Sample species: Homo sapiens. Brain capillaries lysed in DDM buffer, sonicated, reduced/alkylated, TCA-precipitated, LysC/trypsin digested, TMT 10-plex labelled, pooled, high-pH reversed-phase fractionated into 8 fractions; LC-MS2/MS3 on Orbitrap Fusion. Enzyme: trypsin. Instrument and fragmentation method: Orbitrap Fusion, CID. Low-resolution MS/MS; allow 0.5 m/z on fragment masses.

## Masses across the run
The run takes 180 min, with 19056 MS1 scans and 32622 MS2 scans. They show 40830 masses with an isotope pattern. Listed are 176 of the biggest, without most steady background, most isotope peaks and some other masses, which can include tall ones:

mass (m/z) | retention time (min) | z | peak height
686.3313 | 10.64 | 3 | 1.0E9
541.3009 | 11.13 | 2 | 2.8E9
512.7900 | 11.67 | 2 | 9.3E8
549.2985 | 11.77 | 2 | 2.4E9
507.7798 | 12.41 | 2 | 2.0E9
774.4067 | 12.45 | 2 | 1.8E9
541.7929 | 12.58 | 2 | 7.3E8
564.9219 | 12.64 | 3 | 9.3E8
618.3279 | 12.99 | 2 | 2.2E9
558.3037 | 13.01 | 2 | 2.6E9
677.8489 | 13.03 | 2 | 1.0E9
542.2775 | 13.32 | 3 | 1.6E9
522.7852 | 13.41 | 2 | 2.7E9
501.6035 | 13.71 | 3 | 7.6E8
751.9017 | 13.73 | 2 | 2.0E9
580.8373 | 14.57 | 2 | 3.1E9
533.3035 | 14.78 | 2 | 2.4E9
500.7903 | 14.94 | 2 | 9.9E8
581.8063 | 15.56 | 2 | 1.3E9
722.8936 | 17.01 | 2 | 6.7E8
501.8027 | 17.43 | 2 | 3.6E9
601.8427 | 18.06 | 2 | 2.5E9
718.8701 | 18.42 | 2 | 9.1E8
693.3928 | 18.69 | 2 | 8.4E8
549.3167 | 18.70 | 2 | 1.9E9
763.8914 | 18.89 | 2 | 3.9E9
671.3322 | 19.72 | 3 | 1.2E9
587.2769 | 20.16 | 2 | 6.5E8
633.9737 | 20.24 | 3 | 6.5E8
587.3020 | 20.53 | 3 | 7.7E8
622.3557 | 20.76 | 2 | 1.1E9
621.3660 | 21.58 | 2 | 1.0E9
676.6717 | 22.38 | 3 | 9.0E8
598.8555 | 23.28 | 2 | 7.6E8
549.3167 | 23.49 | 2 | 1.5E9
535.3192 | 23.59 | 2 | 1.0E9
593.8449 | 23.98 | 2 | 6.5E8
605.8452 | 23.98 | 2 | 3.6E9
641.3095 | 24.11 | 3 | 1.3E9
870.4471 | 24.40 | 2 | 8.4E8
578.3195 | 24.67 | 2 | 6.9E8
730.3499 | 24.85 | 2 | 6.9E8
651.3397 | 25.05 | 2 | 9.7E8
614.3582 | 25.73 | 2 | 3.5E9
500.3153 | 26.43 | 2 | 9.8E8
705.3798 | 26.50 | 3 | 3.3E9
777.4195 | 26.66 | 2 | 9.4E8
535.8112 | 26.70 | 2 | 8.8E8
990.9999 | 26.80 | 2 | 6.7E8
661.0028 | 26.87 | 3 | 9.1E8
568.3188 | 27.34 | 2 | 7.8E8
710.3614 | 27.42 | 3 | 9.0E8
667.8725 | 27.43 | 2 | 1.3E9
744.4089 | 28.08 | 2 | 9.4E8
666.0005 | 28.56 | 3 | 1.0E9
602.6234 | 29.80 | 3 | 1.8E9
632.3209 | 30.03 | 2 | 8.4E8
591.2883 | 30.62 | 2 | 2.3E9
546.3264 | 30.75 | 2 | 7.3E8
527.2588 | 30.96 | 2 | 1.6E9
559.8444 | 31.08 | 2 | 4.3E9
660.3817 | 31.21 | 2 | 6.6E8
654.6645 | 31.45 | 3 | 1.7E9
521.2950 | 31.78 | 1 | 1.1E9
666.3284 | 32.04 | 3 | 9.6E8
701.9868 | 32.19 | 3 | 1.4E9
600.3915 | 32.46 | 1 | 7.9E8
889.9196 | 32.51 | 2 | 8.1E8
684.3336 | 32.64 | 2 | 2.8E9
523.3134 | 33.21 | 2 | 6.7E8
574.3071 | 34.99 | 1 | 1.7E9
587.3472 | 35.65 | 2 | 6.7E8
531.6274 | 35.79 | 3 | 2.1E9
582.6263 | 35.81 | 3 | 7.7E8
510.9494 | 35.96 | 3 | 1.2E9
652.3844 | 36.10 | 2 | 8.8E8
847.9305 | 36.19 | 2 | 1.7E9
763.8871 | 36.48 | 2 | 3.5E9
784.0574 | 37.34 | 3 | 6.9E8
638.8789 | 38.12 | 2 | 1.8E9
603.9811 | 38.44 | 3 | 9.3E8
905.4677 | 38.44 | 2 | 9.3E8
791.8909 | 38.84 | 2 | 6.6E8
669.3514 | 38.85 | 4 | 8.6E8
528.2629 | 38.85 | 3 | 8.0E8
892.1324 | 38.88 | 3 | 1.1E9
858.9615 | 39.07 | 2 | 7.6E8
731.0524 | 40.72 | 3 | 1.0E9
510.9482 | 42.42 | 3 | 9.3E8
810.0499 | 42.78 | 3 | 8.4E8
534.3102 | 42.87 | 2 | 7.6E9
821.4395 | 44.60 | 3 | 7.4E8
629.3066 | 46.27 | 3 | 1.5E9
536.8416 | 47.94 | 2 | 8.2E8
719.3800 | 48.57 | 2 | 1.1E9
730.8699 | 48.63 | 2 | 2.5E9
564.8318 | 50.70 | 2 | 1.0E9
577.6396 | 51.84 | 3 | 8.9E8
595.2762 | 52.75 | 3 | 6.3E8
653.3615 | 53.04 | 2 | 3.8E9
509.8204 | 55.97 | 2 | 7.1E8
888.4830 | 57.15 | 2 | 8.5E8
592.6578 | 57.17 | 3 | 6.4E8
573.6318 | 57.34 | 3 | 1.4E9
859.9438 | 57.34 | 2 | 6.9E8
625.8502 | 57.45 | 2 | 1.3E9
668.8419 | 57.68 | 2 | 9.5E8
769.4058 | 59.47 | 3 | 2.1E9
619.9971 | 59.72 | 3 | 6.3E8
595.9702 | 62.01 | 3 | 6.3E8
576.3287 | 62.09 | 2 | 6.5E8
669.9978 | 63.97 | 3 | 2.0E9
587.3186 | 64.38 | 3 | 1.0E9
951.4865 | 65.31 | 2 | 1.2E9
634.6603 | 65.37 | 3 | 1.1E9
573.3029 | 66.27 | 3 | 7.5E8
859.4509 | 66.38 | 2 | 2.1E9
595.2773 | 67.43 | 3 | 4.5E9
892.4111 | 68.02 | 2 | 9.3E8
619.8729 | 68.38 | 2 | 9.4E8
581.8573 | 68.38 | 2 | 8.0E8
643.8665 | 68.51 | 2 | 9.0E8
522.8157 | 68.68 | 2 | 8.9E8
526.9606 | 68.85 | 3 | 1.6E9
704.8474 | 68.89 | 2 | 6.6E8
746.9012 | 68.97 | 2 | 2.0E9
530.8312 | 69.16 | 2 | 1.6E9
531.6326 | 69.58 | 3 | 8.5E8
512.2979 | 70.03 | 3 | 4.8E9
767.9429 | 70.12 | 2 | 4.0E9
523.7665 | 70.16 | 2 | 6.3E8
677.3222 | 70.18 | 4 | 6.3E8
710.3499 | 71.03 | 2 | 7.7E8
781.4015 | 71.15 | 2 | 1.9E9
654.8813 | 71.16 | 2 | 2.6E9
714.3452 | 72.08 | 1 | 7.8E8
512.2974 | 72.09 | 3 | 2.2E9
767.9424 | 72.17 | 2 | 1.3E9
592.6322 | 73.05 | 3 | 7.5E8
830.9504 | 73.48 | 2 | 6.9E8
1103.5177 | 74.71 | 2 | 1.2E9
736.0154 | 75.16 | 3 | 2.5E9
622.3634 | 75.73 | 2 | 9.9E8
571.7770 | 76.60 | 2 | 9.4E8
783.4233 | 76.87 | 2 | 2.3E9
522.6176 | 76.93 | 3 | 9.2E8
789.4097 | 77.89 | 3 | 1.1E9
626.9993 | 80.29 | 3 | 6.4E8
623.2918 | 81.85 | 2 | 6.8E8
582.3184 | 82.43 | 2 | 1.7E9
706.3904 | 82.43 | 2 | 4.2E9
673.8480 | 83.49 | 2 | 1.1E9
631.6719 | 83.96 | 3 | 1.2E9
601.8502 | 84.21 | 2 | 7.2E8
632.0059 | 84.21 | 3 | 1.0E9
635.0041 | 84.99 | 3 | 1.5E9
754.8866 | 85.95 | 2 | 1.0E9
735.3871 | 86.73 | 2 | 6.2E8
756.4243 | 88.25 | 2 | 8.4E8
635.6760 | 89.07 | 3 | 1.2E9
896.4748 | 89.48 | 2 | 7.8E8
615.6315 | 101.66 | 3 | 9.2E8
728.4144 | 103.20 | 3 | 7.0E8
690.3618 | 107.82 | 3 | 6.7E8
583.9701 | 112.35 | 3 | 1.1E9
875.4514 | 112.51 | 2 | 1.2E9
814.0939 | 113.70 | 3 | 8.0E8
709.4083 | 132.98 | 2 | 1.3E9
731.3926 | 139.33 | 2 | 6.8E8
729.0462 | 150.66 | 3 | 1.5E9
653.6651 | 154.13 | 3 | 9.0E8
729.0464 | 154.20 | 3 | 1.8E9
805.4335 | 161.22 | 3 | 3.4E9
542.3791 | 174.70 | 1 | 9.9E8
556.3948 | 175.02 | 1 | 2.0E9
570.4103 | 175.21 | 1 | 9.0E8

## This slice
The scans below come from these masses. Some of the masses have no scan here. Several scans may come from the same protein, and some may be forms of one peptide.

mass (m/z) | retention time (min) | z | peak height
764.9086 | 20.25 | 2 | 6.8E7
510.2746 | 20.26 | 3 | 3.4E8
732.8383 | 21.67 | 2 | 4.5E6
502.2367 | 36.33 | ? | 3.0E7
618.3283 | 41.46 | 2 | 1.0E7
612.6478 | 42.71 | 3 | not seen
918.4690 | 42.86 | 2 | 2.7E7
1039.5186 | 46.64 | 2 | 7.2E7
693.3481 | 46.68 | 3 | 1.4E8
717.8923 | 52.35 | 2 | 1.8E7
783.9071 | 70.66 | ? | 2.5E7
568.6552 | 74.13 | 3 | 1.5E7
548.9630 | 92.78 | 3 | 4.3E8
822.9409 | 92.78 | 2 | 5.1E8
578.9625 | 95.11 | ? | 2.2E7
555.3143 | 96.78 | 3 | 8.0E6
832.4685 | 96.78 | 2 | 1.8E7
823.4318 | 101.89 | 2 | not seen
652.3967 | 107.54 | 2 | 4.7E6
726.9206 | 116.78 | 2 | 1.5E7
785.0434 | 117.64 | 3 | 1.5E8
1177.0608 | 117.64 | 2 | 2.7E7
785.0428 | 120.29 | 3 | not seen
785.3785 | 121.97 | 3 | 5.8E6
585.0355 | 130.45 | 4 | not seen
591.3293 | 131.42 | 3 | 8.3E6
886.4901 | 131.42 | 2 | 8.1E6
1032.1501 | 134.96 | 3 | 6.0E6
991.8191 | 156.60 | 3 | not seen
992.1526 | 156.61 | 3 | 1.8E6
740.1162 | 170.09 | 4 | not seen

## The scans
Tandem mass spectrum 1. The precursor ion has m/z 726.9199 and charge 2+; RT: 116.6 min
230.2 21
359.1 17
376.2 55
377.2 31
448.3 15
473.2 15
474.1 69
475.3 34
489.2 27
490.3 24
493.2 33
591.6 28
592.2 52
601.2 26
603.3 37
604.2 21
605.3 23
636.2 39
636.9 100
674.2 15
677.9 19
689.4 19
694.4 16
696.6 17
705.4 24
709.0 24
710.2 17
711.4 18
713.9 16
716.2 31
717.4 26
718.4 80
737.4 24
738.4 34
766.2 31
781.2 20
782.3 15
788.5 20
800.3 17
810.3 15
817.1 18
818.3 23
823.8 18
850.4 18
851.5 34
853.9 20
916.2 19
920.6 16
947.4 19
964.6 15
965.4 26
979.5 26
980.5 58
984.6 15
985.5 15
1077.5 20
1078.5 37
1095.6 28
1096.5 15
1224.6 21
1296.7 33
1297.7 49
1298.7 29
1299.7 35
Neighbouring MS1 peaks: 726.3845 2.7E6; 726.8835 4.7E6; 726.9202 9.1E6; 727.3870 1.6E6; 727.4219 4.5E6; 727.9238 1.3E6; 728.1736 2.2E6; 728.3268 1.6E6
Peptide: (+229.16)-EDELTFIK(+229.16)
Confidence in the match: confident
Source protein: 1-phosphatidylinositol 4,5-bisphosphate phosphodiesterase gamma-1 (PLCG1, P19174)
What each peak is:
ion	m/z
y1	376.2
y2	489.2
y3	636.2
y4	737.4
y5	850.4
y6	979.5
b1	359.1
b2	474.1
b3	603.3
b4	716.2
b7	1077.5
prec-18^2	718.4

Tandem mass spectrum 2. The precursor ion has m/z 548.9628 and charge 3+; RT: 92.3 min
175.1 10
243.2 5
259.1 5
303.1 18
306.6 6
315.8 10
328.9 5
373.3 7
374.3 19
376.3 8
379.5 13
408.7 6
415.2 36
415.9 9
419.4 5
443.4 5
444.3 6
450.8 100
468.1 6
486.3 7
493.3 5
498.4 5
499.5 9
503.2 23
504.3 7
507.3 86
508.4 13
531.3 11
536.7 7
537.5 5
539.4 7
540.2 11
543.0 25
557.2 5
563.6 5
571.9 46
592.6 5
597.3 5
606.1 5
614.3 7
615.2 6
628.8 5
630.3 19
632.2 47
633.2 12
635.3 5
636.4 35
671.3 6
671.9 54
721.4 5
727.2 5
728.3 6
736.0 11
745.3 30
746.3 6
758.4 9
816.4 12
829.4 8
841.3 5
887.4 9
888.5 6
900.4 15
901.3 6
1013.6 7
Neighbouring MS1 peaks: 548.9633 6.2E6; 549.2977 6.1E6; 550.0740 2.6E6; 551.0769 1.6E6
Peptide: (+229.16)-AETVQAALEEAQR
Confidence in the match: confident
Source protein: Laminin subunit beta-2 (LAMB2, P55268)
What each peak is:
ion	m/z
y1	175.1
y2	303.1
y3	374.3
y4	503.2
y5	632.2
y6	745.3
y6^2	373.3
y7	816.4
y7^2	408.7
y8	887.4
y8^2	444.3
b3	531.3
b4	630.3
b4^2	315.8
b5	758.4
b6	829.4
b6^2	415.2
b7	900.4
b7^2	450.8
b8	1013.6
b8^2	507.3
b9^2	571.9
b10^2	636.4
b11^2	671.9
b12^2	736.0
y5-18	614.3
y6-17	728.3
prec-18^3	543.0
y4 M+1	504.3
y5 M+1	633.2
y6 M+1	746.3
y8 M+1	888.5
b7 M+1	901.3

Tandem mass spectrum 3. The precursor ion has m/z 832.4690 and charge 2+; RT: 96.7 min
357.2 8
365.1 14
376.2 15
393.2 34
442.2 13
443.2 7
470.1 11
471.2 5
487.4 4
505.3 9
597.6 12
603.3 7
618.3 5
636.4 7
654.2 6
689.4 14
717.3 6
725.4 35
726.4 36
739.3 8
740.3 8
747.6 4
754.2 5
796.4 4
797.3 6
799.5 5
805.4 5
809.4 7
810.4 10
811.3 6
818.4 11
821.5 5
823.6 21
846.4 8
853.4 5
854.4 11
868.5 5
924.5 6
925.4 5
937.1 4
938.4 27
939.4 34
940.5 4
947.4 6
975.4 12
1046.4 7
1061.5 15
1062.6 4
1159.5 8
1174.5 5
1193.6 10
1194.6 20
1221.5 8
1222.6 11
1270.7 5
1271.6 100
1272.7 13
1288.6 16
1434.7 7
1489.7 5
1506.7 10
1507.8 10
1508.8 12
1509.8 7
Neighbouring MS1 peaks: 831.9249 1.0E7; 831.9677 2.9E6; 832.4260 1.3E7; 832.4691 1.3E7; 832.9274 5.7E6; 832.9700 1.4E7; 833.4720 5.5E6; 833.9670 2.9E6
Peptide: (+229.16)-YPINEEALEK(+229.16)
Confidence in the match: confident
Source protein: 1-phosphatidylinositol 4,5-bisphosphate phosphodiesterase gamma-1 (PLCG1, P19174)
What each peak is:
ion	m/z
y1	376.2
y2	505.3
y3	618.3
y4	689.4
y5	818.4
y7	1061.5
y8	1174.5
y9	1271.6
y9^2	636.4
b1	393.2
b3	603.3
b4	717.3
b5	846.4
b6	975.4
b7	1046.4
b8	1159.5
b9	1288.6
y2-18	487.4
b9-18	1270.7
a1	365.1
prec-18^2	823.6
y7 M+1	1062.6
y9 M+1	1272.7

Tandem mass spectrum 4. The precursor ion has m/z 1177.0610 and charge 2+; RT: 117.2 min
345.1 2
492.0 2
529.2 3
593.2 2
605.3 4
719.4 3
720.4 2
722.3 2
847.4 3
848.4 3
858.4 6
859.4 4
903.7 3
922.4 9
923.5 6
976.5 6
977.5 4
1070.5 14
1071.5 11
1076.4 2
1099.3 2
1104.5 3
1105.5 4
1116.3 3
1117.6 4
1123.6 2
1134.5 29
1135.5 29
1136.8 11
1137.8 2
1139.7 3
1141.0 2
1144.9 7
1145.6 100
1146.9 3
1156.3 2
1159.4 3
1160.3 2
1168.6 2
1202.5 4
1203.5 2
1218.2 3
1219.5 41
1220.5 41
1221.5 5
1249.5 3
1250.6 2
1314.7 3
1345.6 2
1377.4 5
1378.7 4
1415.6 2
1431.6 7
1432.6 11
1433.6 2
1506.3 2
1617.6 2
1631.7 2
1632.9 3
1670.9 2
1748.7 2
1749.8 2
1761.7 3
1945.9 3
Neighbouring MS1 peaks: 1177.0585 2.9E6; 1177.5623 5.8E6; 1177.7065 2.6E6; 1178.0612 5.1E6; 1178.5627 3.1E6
Peptide: (+229.16)-DFLNQEGADPDSIEM(+15.99)VATR
Confidence in the match: confident
Source protein: Laminin subunit beta-2 (LAMB2, P55268)
What each peak is:
ion	m/z
y5	593.2
y6	722.3
y8	922.4
y10	1134.5
y11	1249.5
y16	1748.7
b1	345.1
b3	605.3
b4	719.4
b5	847.4
b6	976.5
b8	1104.5
b9	1219.5
b11	1431.6
b13	1631.7
y10-17	1117.6
b9-17	1202.5
a8	1076.4
y8 M+1	923.5
b6 M+1	977.5
b9-17 M+1	1203.5
y11 M+1	1250.6
y16 M+1	1749.8

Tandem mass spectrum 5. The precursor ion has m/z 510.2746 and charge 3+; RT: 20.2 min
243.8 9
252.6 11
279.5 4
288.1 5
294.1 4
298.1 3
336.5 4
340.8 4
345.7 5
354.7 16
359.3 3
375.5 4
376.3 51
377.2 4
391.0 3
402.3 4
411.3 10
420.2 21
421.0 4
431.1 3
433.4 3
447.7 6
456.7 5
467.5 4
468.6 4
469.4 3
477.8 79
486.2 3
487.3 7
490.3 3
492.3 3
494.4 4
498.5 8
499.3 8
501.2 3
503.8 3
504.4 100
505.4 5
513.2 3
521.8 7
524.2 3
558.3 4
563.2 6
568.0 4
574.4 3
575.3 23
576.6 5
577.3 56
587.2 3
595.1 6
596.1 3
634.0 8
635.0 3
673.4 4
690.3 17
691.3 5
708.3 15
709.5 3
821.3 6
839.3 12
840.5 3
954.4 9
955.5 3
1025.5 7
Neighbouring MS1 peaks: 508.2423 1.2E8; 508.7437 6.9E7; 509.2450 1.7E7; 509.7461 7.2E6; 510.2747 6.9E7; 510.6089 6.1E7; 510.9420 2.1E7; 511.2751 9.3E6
Peptide: HRTEALMDAQK(+229.16)
Confidence in the match: confident
Source protein: Laminin subunit beta-2 (LAMB2, P55268)
What each peak is:
ion	m/z
y1	376.3
y2^2	252.6
y3	575.3
b2	294.1
b4	524.2
b5^2	298.1
b6	708.3
b6^2	354.7
b7	839.3
b7^2	420.2
b8	954.4
b8^2	477.8
b9	1025.5
b9^2	513.2
b10^2	577.3
y2-18	486.2
y2-17	487.3
y3-17	558.3
y5^2 or b7-18^2	411.3
y4 or b6-18	690.3
b6 M+1	709.5
b7 M+1	840.5
b8 M+1	955.5

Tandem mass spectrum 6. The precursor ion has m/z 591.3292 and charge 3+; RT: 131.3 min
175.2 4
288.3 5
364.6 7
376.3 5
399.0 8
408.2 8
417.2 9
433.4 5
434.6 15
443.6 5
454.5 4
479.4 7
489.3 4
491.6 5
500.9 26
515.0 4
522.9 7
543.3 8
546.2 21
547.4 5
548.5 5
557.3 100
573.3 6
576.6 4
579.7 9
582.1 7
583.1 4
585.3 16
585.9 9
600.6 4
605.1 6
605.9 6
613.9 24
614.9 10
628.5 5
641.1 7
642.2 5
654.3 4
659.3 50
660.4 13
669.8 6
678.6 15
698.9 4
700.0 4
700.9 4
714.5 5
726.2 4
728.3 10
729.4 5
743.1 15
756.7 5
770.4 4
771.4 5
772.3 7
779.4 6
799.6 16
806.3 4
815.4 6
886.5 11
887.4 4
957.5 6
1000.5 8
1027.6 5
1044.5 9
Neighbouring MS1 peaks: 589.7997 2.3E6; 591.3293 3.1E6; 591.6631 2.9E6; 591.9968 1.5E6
Peptide: (+229.16)-EQQLSANIIEELR
Confidence in the match: confident
Source protein: Sushi repeat-containing protein SRPX2 (SRPX2, O60687)
What each peak is:
ion	m/z
y1	175.2
y2	288.3
y3	417.2
y4	546.2
y5	659.3
y6	772.3
y8	957.5
y8^2	479.4
y9	1044.5
y9^2	522.9
y10^2	579.7
b4	728.3
b5	815.4
b7	1000.5
b7^2	500.9
b8^2	557.3
b9^2	613.9
b10^2	678.6
b11^2	743.1
b12^2	799.6
b6-18^2 or y7-18^2	434.6
y7 or b6	886.5
prec-18^3	585.3
y4 M+1	547.4
y5 M+1	660.4
b4 M+1	729.4

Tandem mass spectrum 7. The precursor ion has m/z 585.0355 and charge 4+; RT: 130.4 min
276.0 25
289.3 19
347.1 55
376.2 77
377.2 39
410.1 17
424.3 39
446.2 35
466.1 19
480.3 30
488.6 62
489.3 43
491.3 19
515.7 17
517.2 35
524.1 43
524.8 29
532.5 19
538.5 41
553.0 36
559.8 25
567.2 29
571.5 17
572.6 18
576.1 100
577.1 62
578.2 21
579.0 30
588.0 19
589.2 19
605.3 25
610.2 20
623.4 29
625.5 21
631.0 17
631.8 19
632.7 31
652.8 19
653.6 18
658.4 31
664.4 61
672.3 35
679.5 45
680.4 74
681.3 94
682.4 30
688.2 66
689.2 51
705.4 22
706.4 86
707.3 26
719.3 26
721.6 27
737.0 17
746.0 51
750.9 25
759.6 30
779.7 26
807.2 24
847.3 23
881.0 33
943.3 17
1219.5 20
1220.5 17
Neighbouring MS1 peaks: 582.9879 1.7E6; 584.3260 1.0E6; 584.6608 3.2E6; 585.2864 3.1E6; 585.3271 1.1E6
Relative to scan 4, the neutral mass is about 15.99 Da lighter. Shared peaks include that scan's b3, b4, b5 and b9. Moved by the same mass: scan 4's y6 to 706.4.
Peptide: (+229.16)-DFLNQEGADPDSIEMVATR
Confidence in the match: confident
Source protein: Laminin subunit beta-2 (LAMB2, P55268)
What each peak is:
ion	m/z
y2	276.0
y3	347.1
y4	446.2
y5^2	289.3
y6	706.4
y10^2	559.8
y12^2	652.8
y13^2	681.3
y14^2	746.0
b3	605.3
b4	719.3
b5	847.3
b9	1219.5
b9^2	610.2
b14^2	881.0
y14-18^2	737.0
b12-18^2	750.9
y6 M+1	707.3
b9 M+1	1220.5

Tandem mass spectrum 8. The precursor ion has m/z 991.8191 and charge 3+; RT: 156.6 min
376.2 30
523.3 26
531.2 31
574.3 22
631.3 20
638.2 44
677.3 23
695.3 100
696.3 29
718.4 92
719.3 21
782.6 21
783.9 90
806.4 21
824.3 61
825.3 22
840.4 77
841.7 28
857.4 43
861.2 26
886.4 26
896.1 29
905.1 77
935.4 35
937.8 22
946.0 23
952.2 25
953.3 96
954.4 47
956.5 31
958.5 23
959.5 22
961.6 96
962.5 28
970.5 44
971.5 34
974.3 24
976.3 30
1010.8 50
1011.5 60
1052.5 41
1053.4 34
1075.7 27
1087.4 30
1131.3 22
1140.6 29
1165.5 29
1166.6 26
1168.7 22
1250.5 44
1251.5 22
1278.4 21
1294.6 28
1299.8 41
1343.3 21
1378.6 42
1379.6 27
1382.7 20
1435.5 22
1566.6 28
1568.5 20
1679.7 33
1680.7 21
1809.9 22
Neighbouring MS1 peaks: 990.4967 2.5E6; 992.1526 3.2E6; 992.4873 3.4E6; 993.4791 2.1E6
Peptide: (+229.16)-SVDPTQTEYQGMIEIVEEGDM(+15.99)K(+229.16)
Confidence in the match: confident
Source protein: Cold shock domain-containing protein E1 (CSDE1, O75534)
What each peak is:
ion	m/z
y1	376.2
y2	523.3
y3	638.2
y4	695.3
y5	824.3
y6	953.3
y7	1052.5
y8	1165.5
y9	1294.6
b3	531.2
b6	857.4
b7	958.5
b8	1087.4
b9	1250.5
b10	1378.6
b11	1435.5
b11^2	718.4
b12	1566.6
b12^2	783.9
b13	1679.7
b13^2	840.4
b14^2	905.1
b15^2	961.6
b16^2	1010.8
b17^2	1075.7
b19^2	1168.7
b21^2	1299.8
y4-18	677.3
y5-18	806.4
b14-18^2	896.1
y4 M+1	696.3
y5 M+1	825.3
y6 M+1	954.4
y7 M+1	1053.4
y8 M+1	1166.6
b9 M+1	1251.5
b10 M+1	1379.6
b13 M+1	1680.7

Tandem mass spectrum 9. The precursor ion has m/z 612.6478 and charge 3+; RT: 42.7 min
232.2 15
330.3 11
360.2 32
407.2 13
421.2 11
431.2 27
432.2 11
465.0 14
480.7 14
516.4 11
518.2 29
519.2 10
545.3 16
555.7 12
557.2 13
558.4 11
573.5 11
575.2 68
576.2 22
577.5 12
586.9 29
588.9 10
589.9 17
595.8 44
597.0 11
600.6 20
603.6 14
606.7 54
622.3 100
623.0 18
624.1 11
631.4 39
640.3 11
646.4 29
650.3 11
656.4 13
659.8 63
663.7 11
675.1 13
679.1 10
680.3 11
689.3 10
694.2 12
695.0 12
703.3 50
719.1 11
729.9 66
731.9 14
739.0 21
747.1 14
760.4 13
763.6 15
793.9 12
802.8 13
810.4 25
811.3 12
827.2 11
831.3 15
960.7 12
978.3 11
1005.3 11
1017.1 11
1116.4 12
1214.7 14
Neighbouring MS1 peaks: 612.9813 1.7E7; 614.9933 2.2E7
Peptide: (+229.16)-SLAASTAEETAGSAQGR
Confidence in the match: confident
Source protein: Laminin subunit beta-2 (LAMB2, P55268)
What each peak is:
ion	m/z
y2	232.2
y3	360.2
y4	431.2
y5	518.2
y6	575.2
y7	646.4
y8	747.1
y10	1005.3
b8^2	480.7
b9^2	545.3
b10^2	595.8
b11^2	631.4
b12^2	659.8
b13^2	703.3
b14^2	739.0
b15^2	802.8
y6-18	557.2
b10-18^2	586.9
b11-18^2	622.3
b14-18^2	729.9
b15-18^2	793.9
b6 or y16^2	760.4
b7 or b16^2	831.3
prec-18^3	606.7
y4 M+1	432.2
y5 M+1	519.2
y6 M+1	576.2

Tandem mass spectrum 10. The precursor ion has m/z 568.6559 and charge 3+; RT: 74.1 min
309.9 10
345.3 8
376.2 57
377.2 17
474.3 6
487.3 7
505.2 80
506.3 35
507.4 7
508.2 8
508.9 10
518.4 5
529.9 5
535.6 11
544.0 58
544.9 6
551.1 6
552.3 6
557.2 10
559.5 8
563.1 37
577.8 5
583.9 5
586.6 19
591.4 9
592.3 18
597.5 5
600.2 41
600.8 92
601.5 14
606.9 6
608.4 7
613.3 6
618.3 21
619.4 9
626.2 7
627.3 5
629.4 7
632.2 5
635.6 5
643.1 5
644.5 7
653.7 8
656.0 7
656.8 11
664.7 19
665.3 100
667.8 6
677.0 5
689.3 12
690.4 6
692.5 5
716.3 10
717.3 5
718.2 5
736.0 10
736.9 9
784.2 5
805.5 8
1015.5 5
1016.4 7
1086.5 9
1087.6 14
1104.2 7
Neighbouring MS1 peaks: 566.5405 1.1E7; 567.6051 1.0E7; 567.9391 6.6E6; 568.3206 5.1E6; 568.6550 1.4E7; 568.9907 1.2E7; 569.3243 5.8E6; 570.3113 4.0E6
Compared with scan 3, the neutral mass is about 40.02 Da heavier. Recurring here: that scan's y1, y2, y3 and y4. Moved by the same mass: scan 3's b6 to 1015.5 (b8 here), b7 to 1086.5 (b9 here).
Peptide: LRYPINEEALEK(+229.16)
Confidence in the match: confident
Source protein: 1-phosphatidylinositol 4,5-bisphosphate phosphodiesterase gamma-1 (PLCG1, P19174)
What each peak is:
ion	m/z
y1	376.2
y2	505.2
y3	618.3
y3^2	309.9
y4	689.3
y6^2	474.3
b8	1015.5
b8^2	508.2
b9	1086.5
b9^2	544.0
b10^2	600.8
b11^2	665.3
y2-18	487.3
b10-18^2	591.4
y1 M+1	377.2
y2 M+1	506.3
y3 M+1	619.4
y4 M+1	690.4

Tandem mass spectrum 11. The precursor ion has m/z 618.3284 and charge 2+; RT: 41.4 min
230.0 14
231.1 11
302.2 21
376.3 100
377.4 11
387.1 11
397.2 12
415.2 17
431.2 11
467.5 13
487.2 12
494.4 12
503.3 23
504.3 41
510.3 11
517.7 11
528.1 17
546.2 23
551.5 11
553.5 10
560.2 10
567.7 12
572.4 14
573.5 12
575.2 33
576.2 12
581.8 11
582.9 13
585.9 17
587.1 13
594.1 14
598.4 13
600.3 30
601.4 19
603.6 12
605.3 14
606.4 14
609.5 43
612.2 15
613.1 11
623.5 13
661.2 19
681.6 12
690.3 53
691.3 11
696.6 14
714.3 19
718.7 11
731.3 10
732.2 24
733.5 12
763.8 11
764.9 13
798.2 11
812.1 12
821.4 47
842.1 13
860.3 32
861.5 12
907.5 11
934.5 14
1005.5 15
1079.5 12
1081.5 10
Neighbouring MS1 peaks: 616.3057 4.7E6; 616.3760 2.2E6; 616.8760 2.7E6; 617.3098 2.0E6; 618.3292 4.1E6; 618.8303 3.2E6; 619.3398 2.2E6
Compared with scan 5, this peptide measures about 293.16 Da lighter. The peaks in common include scan 5's y1 and y3. Moved by the same mass: that scan's b6 to 415.2 (b4 here), b7 to 546.2 (b5 here), b8 to 661.2 (b6 here), b9 to 732.2 (b7 here).
Peptide: TEALMDAQK(+229.16)
Confidence in the match: confident
Source protein: Laminin subunit beta-2 (LAMB2, P55268)
What each peak is:
ion	m/z
y1	376.3
y2	504.3
y3	575.2
y4	690.3
y5	821.4
y6	934.5
y7	1005.5
y7^2	503.3
b3	302.2
b4	415.2
b5	546.2
b6	661.2
b7	732.2
b8	860.3
b4-18	397.2
b5-18	528.1
b7-18	714.3
prec-18^2	609.5
y1 M+1	377.4
y3 M+1	576.2
y4 M+1	691.3
b8 M+1	861.5

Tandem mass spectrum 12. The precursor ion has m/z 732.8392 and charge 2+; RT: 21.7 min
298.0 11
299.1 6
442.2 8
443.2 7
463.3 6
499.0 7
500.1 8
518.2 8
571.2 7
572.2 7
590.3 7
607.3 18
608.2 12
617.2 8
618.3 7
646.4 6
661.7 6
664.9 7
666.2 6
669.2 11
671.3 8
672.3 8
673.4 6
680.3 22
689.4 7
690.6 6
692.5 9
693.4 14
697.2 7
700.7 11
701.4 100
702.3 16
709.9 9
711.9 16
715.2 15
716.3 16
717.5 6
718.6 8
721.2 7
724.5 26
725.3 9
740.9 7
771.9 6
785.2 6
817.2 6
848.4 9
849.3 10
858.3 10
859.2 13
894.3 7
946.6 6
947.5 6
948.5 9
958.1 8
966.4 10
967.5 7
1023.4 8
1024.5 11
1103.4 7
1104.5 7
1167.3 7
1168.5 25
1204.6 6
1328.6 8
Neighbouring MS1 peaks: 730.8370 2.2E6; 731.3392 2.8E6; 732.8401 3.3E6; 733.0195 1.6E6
Peptide: HC(+57.02)GYVLQPSTM(+15.99)R
Confidence in the match: tentative
Alternative assignments: HC(+57.02)GYVLQP(+15.99)STMR [doubtful]
Source protein: 1-phosphatidylinositol 4,5-bisphosphate phosphodiesterase gamma-1 (PLCG1, P19174), if the peptide is right
What each peak is for the first candidate:
ion	m/z
y5	607.3
y7	848.4
y8	947.5
b2	298.0
b4	518.2
b5	617.2
b7	858.3
y5-17	590.3
b4-18	500.1
b9-18	1024.5

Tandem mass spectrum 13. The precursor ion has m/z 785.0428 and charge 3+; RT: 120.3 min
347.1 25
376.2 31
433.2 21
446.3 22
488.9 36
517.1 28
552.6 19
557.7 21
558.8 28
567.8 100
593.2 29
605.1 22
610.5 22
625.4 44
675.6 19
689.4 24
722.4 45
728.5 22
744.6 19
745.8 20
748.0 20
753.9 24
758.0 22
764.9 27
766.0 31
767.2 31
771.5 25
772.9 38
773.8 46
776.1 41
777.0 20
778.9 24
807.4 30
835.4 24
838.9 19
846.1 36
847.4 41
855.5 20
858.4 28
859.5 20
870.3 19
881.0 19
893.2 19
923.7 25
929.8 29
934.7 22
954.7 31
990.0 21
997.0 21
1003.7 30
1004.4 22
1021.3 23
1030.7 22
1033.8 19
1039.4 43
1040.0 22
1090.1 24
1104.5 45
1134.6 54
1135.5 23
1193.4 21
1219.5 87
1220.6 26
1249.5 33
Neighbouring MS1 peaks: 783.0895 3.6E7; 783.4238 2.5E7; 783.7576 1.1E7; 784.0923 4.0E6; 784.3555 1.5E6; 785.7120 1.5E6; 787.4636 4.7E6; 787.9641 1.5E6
The same neutral mass as scan 4, in a different charge state, but 3 min later. Recurring here: that scan's b5, b8, b9, y5, y6, y10 and y11.
Peptide: (+229.16)-DFLNQEGADPDSIEM(+15.99)VATR
Confidence in the match: confident
Source protein: Laminin subunit beta-2 (LAMB2, P55268)
What each peak is:
ion	m/z
y3	347.1
y4	446.3
y5	593.2
y6	722.4
y7	835.4
y10	1134.6
y10^2	567.8
y11	1249.5
y11^2	625.4
y13^2	689.4
y14^2	753.9
b5	847.4
b8	1104.5
b9	1219.5
b9^2	610.5
b14^2	881.0
b15^2	954.7
b17^2	1039.4
b18^2	1090.1
b13-18^2	807.4
b17-18^2	1030.7
y10 M+1	1135.5
b9 M+1	1220.6

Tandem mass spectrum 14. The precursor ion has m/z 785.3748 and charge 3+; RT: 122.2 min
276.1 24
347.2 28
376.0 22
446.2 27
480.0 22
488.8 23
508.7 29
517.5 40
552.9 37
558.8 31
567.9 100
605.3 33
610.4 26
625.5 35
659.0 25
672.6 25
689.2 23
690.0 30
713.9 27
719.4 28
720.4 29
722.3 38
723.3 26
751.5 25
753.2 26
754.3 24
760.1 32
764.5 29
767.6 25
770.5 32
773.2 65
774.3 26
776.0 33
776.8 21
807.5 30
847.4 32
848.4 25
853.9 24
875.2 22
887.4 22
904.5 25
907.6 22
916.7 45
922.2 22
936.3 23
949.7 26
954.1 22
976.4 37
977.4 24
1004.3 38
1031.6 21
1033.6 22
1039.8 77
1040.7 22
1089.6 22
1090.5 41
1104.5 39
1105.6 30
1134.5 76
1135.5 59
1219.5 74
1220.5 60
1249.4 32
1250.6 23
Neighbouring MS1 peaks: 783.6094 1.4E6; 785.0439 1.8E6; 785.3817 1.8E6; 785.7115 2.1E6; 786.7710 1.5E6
Peptide: (+229.16)-DFLNQEGADPDSIEM(+15.99)VATR with an M+1 precursor
Confidence in the match: leaning
Source protein: Laminin subunit beta-2 (LAMB2, P55268), if the peptide is right
What each peak is:
ion	m/z
y2	276.1
y3	347.2
y4	446.2
y6	722.3
y10	1134.5
y10^2	567.9
y11	1249.4
y11^2	625.5
y13^2	689.2
y16^2	875.2
b3	605.3
b4	719.4
b5	847.4
b6	976.4
b7	1033.6
b8	1104.5
b9	1219.5
b9^2	610.4
b10^2	659.0
b12^2	760.1
b17^2	1039.8
b18^2	1090.5
b13-18^2	807.5
b6 M+1	977.4
b8 M+1	1105.6
y10 M+1	1135.5
b9 M+1	1220.5
y11 M+1	1250.6

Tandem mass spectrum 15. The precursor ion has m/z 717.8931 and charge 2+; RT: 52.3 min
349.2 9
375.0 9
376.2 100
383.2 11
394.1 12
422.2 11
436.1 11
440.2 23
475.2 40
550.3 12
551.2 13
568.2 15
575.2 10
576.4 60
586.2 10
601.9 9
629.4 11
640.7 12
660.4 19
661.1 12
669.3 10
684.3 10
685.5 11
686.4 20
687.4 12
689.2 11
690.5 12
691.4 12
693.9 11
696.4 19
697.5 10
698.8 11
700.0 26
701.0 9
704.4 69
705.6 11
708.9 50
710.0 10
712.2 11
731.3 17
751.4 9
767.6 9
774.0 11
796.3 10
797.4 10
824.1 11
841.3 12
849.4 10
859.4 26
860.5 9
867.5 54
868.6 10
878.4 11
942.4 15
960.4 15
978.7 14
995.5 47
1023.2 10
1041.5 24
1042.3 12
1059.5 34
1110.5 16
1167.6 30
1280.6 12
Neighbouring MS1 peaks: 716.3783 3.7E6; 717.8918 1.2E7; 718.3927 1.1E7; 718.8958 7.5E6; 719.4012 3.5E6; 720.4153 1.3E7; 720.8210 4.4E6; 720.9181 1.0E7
Peptide: GPLGDQYQTVK(+229.16)
Confidence in the match: confident
Source protein: Laminin subunit beta-2 (LAMB2, P55268)
What each peak is:
ion	m/z
y1	376.2
y2	475.2
y3	576.4
y4	704.4
y5	867.5
y6	995.5
y7	1110.5
y8	1167.6
y9	1280.6
b5	440.2
b6	568.2
b7	731.3
b8	859.4
b9	960.4
b10	1059.5
y4-18	686.4
b5-18	422.2
b6-18	550.3
b6-17	551.2
b8-18	841.3
b9-18	942.4
b10-18	1041.5
prec-18^2	708.9
y4 M+1	705.6
b8 M+1	860.5
y5 M+1	868.6
b10-18 M+1	1042.3

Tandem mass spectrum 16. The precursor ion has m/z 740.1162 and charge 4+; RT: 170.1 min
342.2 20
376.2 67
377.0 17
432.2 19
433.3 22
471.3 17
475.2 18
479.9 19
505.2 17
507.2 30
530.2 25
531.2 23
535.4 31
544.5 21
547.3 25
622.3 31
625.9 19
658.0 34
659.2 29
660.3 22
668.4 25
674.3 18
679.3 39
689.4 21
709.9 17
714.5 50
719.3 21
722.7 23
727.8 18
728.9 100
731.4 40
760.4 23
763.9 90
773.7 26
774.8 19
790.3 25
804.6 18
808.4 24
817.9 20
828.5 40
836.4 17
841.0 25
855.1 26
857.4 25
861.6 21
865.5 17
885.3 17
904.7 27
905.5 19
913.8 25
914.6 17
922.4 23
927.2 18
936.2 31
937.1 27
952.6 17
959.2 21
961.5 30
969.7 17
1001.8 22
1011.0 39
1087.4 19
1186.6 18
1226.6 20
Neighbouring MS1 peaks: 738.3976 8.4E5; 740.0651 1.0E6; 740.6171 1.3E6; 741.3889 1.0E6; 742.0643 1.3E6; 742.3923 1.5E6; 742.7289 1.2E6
Against scan 8, the neutral mass is about 16.00 Da lighter. The peaks in common include that scan's b6, b15^2, b16^2 and y1. Shifted by that mass: that scan's y2 to 507.2, y3 to 622.3, y4 to 679.3, y5 to 808.4.
Peptide: (+229.16)-SVDPTQTEYQGMIEIVEEGDMK(+229.16)
Confidence in the match: confident
Source protein: Cold shock domain-containing protein E1 (CSDE1, O75534)
What each peak is:
ion	m/z
y1	376.2
y2	507.2
y3	622.3
y4	679.3
y5	808.4
y14^2	936.2
b6	857.4
b15^2	961.5
b16^2	1011.0
y12^2 or y5-18	790.3
y1 M+1	377.0

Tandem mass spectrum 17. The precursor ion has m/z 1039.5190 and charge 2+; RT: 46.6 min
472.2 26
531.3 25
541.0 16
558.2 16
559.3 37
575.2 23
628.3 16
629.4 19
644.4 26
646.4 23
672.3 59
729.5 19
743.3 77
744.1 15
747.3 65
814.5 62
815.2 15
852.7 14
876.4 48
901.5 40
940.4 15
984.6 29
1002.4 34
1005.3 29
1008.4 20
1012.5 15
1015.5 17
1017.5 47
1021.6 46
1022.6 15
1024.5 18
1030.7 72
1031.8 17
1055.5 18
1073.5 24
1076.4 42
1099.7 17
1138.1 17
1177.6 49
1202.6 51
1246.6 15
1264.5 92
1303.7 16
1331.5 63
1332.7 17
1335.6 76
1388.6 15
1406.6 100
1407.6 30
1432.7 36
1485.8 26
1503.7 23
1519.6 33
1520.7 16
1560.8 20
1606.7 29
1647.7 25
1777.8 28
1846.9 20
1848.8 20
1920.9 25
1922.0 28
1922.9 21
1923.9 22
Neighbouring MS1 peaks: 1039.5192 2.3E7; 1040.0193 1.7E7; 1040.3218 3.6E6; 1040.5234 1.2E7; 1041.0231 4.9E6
Relative to scan 9, this peptide measures about 242.10 Da heavier. Shared peaks include that scan's y6, y7, y8 and y10.
Peptide: (+229.16)-AGNSLAASTAEETAGSAQGR
Confidence in the match: confident
Source protein: Laminin subunit beta-2 (LAMB2, P55268)
What each peak is:
ion	m/z
y6	575.2
y7	646.4
y8	747.3
y9	876.4
y10	1005.3
y11	1076.4
y12	1177.6
y13	1264.5
y14	1335.6
y15	1406.6
y16	1519.6
y17	1606.7
y19	1777.8
b3	472.2
b4	559.3
b5	672.3
b6	743.3
b7	814.5
b8	901.5
b9	1002.4
b10	1073.5
b11	1202.6
b12	1331.5
b13	1432.7
b14	1503.7
b15	1560.8
b16	1647.7
b18	1846.9
y6-17	558.2
y7-18	628.3
y15-18	1388.6
b9-18	984.6
b10-18	1055.5
a4	531.3
a5	644.4
prec-18^2	1030.7
b12 M+1	1332.7
y15 M+1	1407.6
y16 M+1	1520.7

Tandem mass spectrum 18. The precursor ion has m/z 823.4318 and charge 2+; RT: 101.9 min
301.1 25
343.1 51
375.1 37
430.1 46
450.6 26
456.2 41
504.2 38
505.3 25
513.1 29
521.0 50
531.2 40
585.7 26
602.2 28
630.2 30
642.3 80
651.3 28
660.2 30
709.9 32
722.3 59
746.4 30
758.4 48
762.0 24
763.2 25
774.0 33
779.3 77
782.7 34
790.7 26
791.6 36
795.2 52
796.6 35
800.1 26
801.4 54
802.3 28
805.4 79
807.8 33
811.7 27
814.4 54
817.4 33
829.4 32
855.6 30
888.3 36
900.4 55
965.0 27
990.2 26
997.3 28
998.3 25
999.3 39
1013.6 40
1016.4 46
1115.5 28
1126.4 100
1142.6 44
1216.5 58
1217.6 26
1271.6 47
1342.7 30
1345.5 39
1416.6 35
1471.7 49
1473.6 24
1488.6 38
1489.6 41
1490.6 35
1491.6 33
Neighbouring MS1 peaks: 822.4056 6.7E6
Relative to scan 2, this peptide measures about 0.98 Da heavier. Shared peaks include scan 2's b3, b4, b5, b6, b7 and b8.
Peptide: (+229.16)-AETVQAALEEAQ(+0.98)R
Confidence in the match: confident
Source protein: Laminin subunit beta-2 (LAMB2, P55268)
What each peak is:
ion	m/z
y3	375.1
y4	504.2
y6	746.4
y7	817.4
y8	888.3
y9	1016.4
y10	1115.5
y11	1216.5
y12	1345.5
b1	301.1
b2	430.1
b3	531.2
b4	630.2
b5	758.4
b6	829.4
b7	900.4
b8	1013.6
b9	1142.6
b10	1271.6
b11	1342.7
b12	1471.7
a4	602.2
prec-18^2	814.4
y11 M+1	1217.6

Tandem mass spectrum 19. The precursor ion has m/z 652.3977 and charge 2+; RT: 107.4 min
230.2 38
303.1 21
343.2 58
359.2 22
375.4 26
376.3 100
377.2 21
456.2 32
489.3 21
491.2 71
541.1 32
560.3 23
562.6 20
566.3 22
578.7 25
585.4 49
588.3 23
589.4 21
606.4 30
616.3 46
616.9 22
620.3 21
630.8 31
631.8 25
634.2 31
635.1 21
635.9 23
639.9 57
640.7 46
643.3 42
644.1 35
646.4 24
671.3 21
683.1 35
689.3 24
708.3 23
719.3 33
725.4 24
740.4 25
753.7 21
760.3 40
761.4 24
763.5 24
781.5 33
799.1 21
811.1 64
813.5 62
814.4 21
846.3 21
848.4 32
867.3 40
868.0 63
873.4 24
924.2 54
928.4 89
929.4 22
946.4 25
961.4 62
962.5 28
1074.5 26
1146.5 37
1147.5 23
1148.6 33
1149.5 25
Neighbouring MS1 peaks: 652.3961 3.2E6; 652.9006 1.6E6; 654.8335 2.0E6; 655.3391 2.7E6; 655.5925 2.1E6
Peptide: (+229.16)-IIELDDK(+229.16)
Confidence in the match: confident
Source protein: Gamma-butyrobetaine dioxygenase (BBOX1, O75936)
What each peak is:
ion	m/z
y1	376.3
y2	491.2
y3	606.4
y4	719.3
y5	848.4
y6	961.4
b1	343.2
b2	456.2
b3	585.4
b5	813.5
b6	928.4
y1-17	359.2
y3-18	588.3
prec-18^2	643.3
y1 M+1	377.2
b5 M+1	814.4
b6 M+1	929.4
y6 M+1	962.5

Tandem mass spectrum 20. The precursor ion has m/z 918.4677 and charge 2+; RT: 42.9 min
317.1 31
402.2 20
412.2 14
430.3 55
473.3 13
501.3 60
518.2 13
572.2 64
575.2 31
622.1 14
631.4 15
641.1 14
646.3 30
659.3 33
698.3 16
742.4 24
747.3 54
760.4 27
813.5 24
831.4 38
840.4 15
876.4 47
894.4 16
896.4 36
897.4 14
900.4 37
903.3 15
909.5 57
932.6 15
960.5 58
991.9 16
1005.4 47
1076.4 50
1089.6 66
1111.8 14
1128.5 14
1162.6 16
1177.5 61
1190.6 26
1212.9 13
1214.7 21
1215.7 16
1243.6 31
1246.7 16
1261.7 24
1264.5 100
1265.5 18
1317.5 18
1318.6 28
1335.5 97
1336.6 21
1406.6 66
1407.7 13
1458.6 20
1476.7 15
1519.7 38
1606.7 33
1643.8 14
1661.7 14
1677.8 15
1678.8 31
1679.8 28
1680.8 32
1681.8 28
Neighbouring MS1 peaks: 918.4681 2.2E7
Same neutral mass as scan 9, at another charge and at about the same time. Recurring here: scan 9's y5, y6, y7, y8 and y10.
Peptide: (+229.16)-SLAASTAEETAGSAQGR
Confidence in the match: confident
Source protein: Laminin subunit beta-2 (LAMB2, P55268)
What each peak is:
ion	m/z
y5	518.2
y6	575.2
y7	646.3
y8	747.3
y9	876.4
y10	1005.4
y11	1076.4
y12	1177.5
y13	1264.5
y14	1335.5
y15	1406.6
y16	1519.7
b1	317.1
b2	430.3
b3	501.3
b4	572.2
b5	659.3
b6	760.4
b7	831.4
b8	960.5
b9	1089.6
b10	1190.6
b11	1261.7
b12	1318.6
b14	1476.7
b16	1661.7
y14-18	1317.5
b2-18	412.2
b6-18	742.4
b7-18	813.5
b11-18	1243.6
b16-18	1643.8
a2	402.2
a3	473.3
a5	631.4
a10	1162.6
prec-18^2	909.5
y13 M+1	1265.5
y14 M+1	1336.6
y15 M+1	1407.7

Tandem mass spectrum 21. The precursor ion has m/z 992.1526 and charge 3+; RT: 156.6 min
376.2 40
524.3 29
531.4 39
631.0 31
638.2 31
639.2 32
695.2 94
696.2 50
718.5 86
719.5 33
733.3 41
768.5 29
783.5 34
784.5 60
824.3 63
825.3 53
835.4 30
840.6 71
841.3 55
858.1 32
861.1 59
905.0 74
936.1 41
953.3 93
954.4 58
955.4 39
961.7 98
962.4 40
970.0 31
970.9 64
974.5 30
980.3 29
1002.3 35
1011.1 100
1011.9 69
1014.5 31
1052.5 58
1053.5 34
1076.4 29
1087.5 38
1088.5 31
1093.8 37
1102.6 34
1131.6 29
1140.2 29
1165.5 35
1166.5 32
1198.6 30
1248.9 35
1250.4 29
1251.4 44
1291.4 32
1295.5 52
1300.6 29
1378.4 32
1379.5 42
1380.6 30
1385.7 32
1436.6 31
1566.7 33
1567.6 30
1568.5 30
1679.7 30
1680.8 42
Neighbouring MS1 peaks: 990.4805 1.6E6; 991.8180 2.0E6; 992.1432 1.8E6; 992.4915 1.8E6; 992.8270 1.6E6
Peptide: (+229.16)-SVDPTQTEYQGMIEIVEEGDM(+15.99)K(+229.16) with an M+1 precursor
Confidence in the match: fairly confident
Source protein: Cold shock domain-containing protein E1 (CSDE1, O75534)
What each peak is:
ion	m/z
y1	376.2
y3	638.2
y4	695.2
y5	824.3
y6	953.3
y7	1052.5
y8	1165.5
b3	531.4
b8	1087.5
b9	1250.4
b11^2	718.5
b12	1566.7
b13	1679.7
b13^2	840.6
b14^2	905.0
b15^2	961.7
b16^2	1011.1
b18^2	1140.2
y4 M+1	696.2
y6 M+1	954.4
y7 M+1	1053.5
b8 M+1	1088.5
y8 M+1	1166.5
b12 M+1	1567.6

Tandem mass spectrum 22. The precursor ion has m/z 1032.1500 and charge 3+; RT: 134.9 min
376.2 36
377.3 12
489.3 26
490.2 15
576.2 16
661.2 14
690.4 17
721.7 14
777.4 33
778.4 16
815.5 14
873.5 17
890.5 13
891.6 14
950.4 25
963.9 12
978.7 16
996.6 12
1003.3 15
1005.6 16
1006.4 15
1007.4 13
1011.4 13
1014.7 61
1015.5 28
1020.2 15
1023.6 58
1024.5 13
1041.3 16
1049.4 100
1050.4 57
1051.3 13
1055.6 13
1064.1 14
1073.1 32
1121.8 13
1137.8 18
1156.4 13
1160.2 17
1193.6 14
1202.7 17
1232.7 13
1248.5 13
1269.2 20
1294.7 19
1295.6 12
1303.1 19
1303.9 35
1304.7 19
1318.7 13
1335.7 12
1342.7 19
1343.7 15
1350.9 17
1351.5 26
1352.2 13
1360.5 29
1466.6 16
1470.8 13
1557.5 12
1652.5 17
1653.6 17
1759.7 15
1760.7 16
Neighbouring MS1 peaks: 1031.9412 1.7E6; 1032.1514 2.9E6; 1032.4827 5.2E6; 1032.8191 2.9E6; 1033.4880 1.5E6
Peptide: LAEGSAYEEVPTSMMYSENDISNSIK(+229.16)
Confidence in the match: confident
Source protein: 1-phosphatidylinositol 4,5-bisphosphate phosphodiesterase gamma-1 (PLCG1, P19174)
What each peak is:
ion	m/z
y1	376.2
y2	489.3
y4	690.4
y5	777.4
y6	890.5
y7	1005.6
y9	1248.5
y10	1335.7
y12^2	815.5
y16^2	1023.6
y17^2	1073.1
y18^2	1137.8
b9	950.4
b10	1049.4
b16	1759.7
b24^2	1303.9
b25^2	1360.5
y16-18^2	1014.7
y17-18^2	1064.1
b24-18^2	1294.7
y1 M+1	377.3
y5 M+1	778.4
b10 M+1	1050.4

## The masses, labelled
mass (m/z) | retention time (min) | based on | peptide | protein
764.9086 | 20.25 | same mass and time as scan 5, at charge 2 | HRTEALMDAQK(+229.16) | LAMB2
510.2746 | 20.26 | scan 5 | HRTEALMDAQK(+229.16) | LAMB2
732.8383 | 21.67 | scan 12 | HC(+57.02)GYVLQPSTM(+15.99)R (uncertain) | PLCG1, if the peptide is right
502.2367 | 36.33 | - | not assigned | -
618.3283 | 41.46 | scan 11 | TEALMDAQK(+229.16) | LAMB2
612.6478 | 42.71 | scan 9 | (+229.16)-SLAASTAEETAGSAQGR | LAMB2
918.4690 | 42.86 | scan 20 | (+229.16)-SLAASTAEETAGSAQGR | LAMB2
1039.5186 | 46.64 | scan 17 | (+229.16)-AGNSLAASTAEETAGSAQGR | LAMB2
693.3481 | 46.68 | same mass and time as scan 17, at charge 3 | (+229.16)-AGNSLAASTAEETAGSAQGR | LAMB2
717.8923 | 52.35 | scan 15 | GPLGDQYQTVK(+229.16) | LAMB2
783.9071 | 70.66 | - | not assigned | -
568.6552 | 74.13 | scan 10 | LRYPINEEALEK(+229.16) | PLCG1
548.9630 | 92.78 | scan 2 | (+229.16)-AETVQAALEEAQR | LAMB2
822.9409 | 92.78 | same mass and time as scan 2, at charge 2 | (+229.16)-AETVQAALEEAQR | LAMB2
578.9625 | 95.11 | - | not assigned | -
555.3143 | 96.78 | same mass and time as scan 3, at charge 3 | (+229.16)-YPINEEALEK(+229.16) | PLCG1
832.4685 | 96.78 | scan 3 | (+229.16)-YPINEEALEK(+229.16) | PLCG1
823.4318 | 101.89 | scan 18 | (+229.16)-AETVQAALEEAQ(+0.98)R | LAMB2
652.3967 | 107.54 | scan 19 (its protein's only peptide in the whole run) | (+229.16)-IIELDDK(+229.16) | BBOX1 (rests on one peptide)
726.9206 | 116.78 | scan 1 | (+229.16)-EDELTFIK(+229.16) | PLCG1
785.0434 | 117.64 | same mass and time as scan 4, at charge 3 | (+229.16)-DFLNQEGADPDSIEM(+15.99)VATR | LAMB2
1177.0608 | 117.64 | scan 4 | (+229.16)-DFLNQEGADPDSIEM(+15.99)VATR | LAMB2
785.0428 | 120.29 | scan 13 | (+229.16)-DFLNQEGADPDSIEM(+15.99)VATR | LAMB2
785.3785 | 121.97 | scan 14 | (+229.16)-DFLNQEGADPDSIEM(+15.99)VATR with an M+1 precursor (uncertain) | LAMB2, if the peptide is right
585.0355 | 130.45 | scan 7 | (+229.16)-DFLNQEGADPDSIEMVATR | LAMB2
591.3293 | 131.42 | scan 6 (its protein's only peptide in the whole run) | (+229.16)-EQQLSANIIEELR | SRPX2 (rests on one peptide)
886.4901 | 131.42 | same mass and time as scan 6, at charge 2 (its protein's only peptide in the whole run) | (+229.16)-EQQLSANIIEELR | SRPX2 (rests on one peptide)
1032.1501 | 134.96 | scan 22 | LAEGSAYEEVPTSMMYSENDISNSIK(+229.16) | PLCG1
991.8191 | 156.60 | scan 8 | (+229.16)-SVDPTQTEYQGMIEIVEEGDM(+15.99)K(+229.16) | CSDE1
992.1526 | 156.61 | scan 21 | (+229.16)-SVDPTQTEYQGMIEIVEEGDM(+15.99)K(+229.16) with an M+1 precursor | CSDE1
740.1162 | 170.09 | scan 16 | (+229.16)-SVDPTQTEYQGMIEIVEEGDMK(+229.16) | CSDE1

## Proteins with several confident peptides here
- Scans 1, 3, 10 and 22: 4 peptides of 1-phosphatidylinositol 4,5-bisphosphate phosphodiesterase gamma-1 (PLCG1, P19174). These scans cover residues 466-491, 752-763 and 807-814 of its 1290 residues. Scan 12 may belong here too.
- Scans 2, 4, 5, 7, 9, 11, 13, 15, 17, 18 and 20: 7 peptides of Laminin subunit beta-2 (LAMB2, P55268). These scans cover residues 1366-1376, 1521-1539, 1604-1616, 1675-1694 and 1704-1714 of its 1798 residues. Scan 14 may belong here too.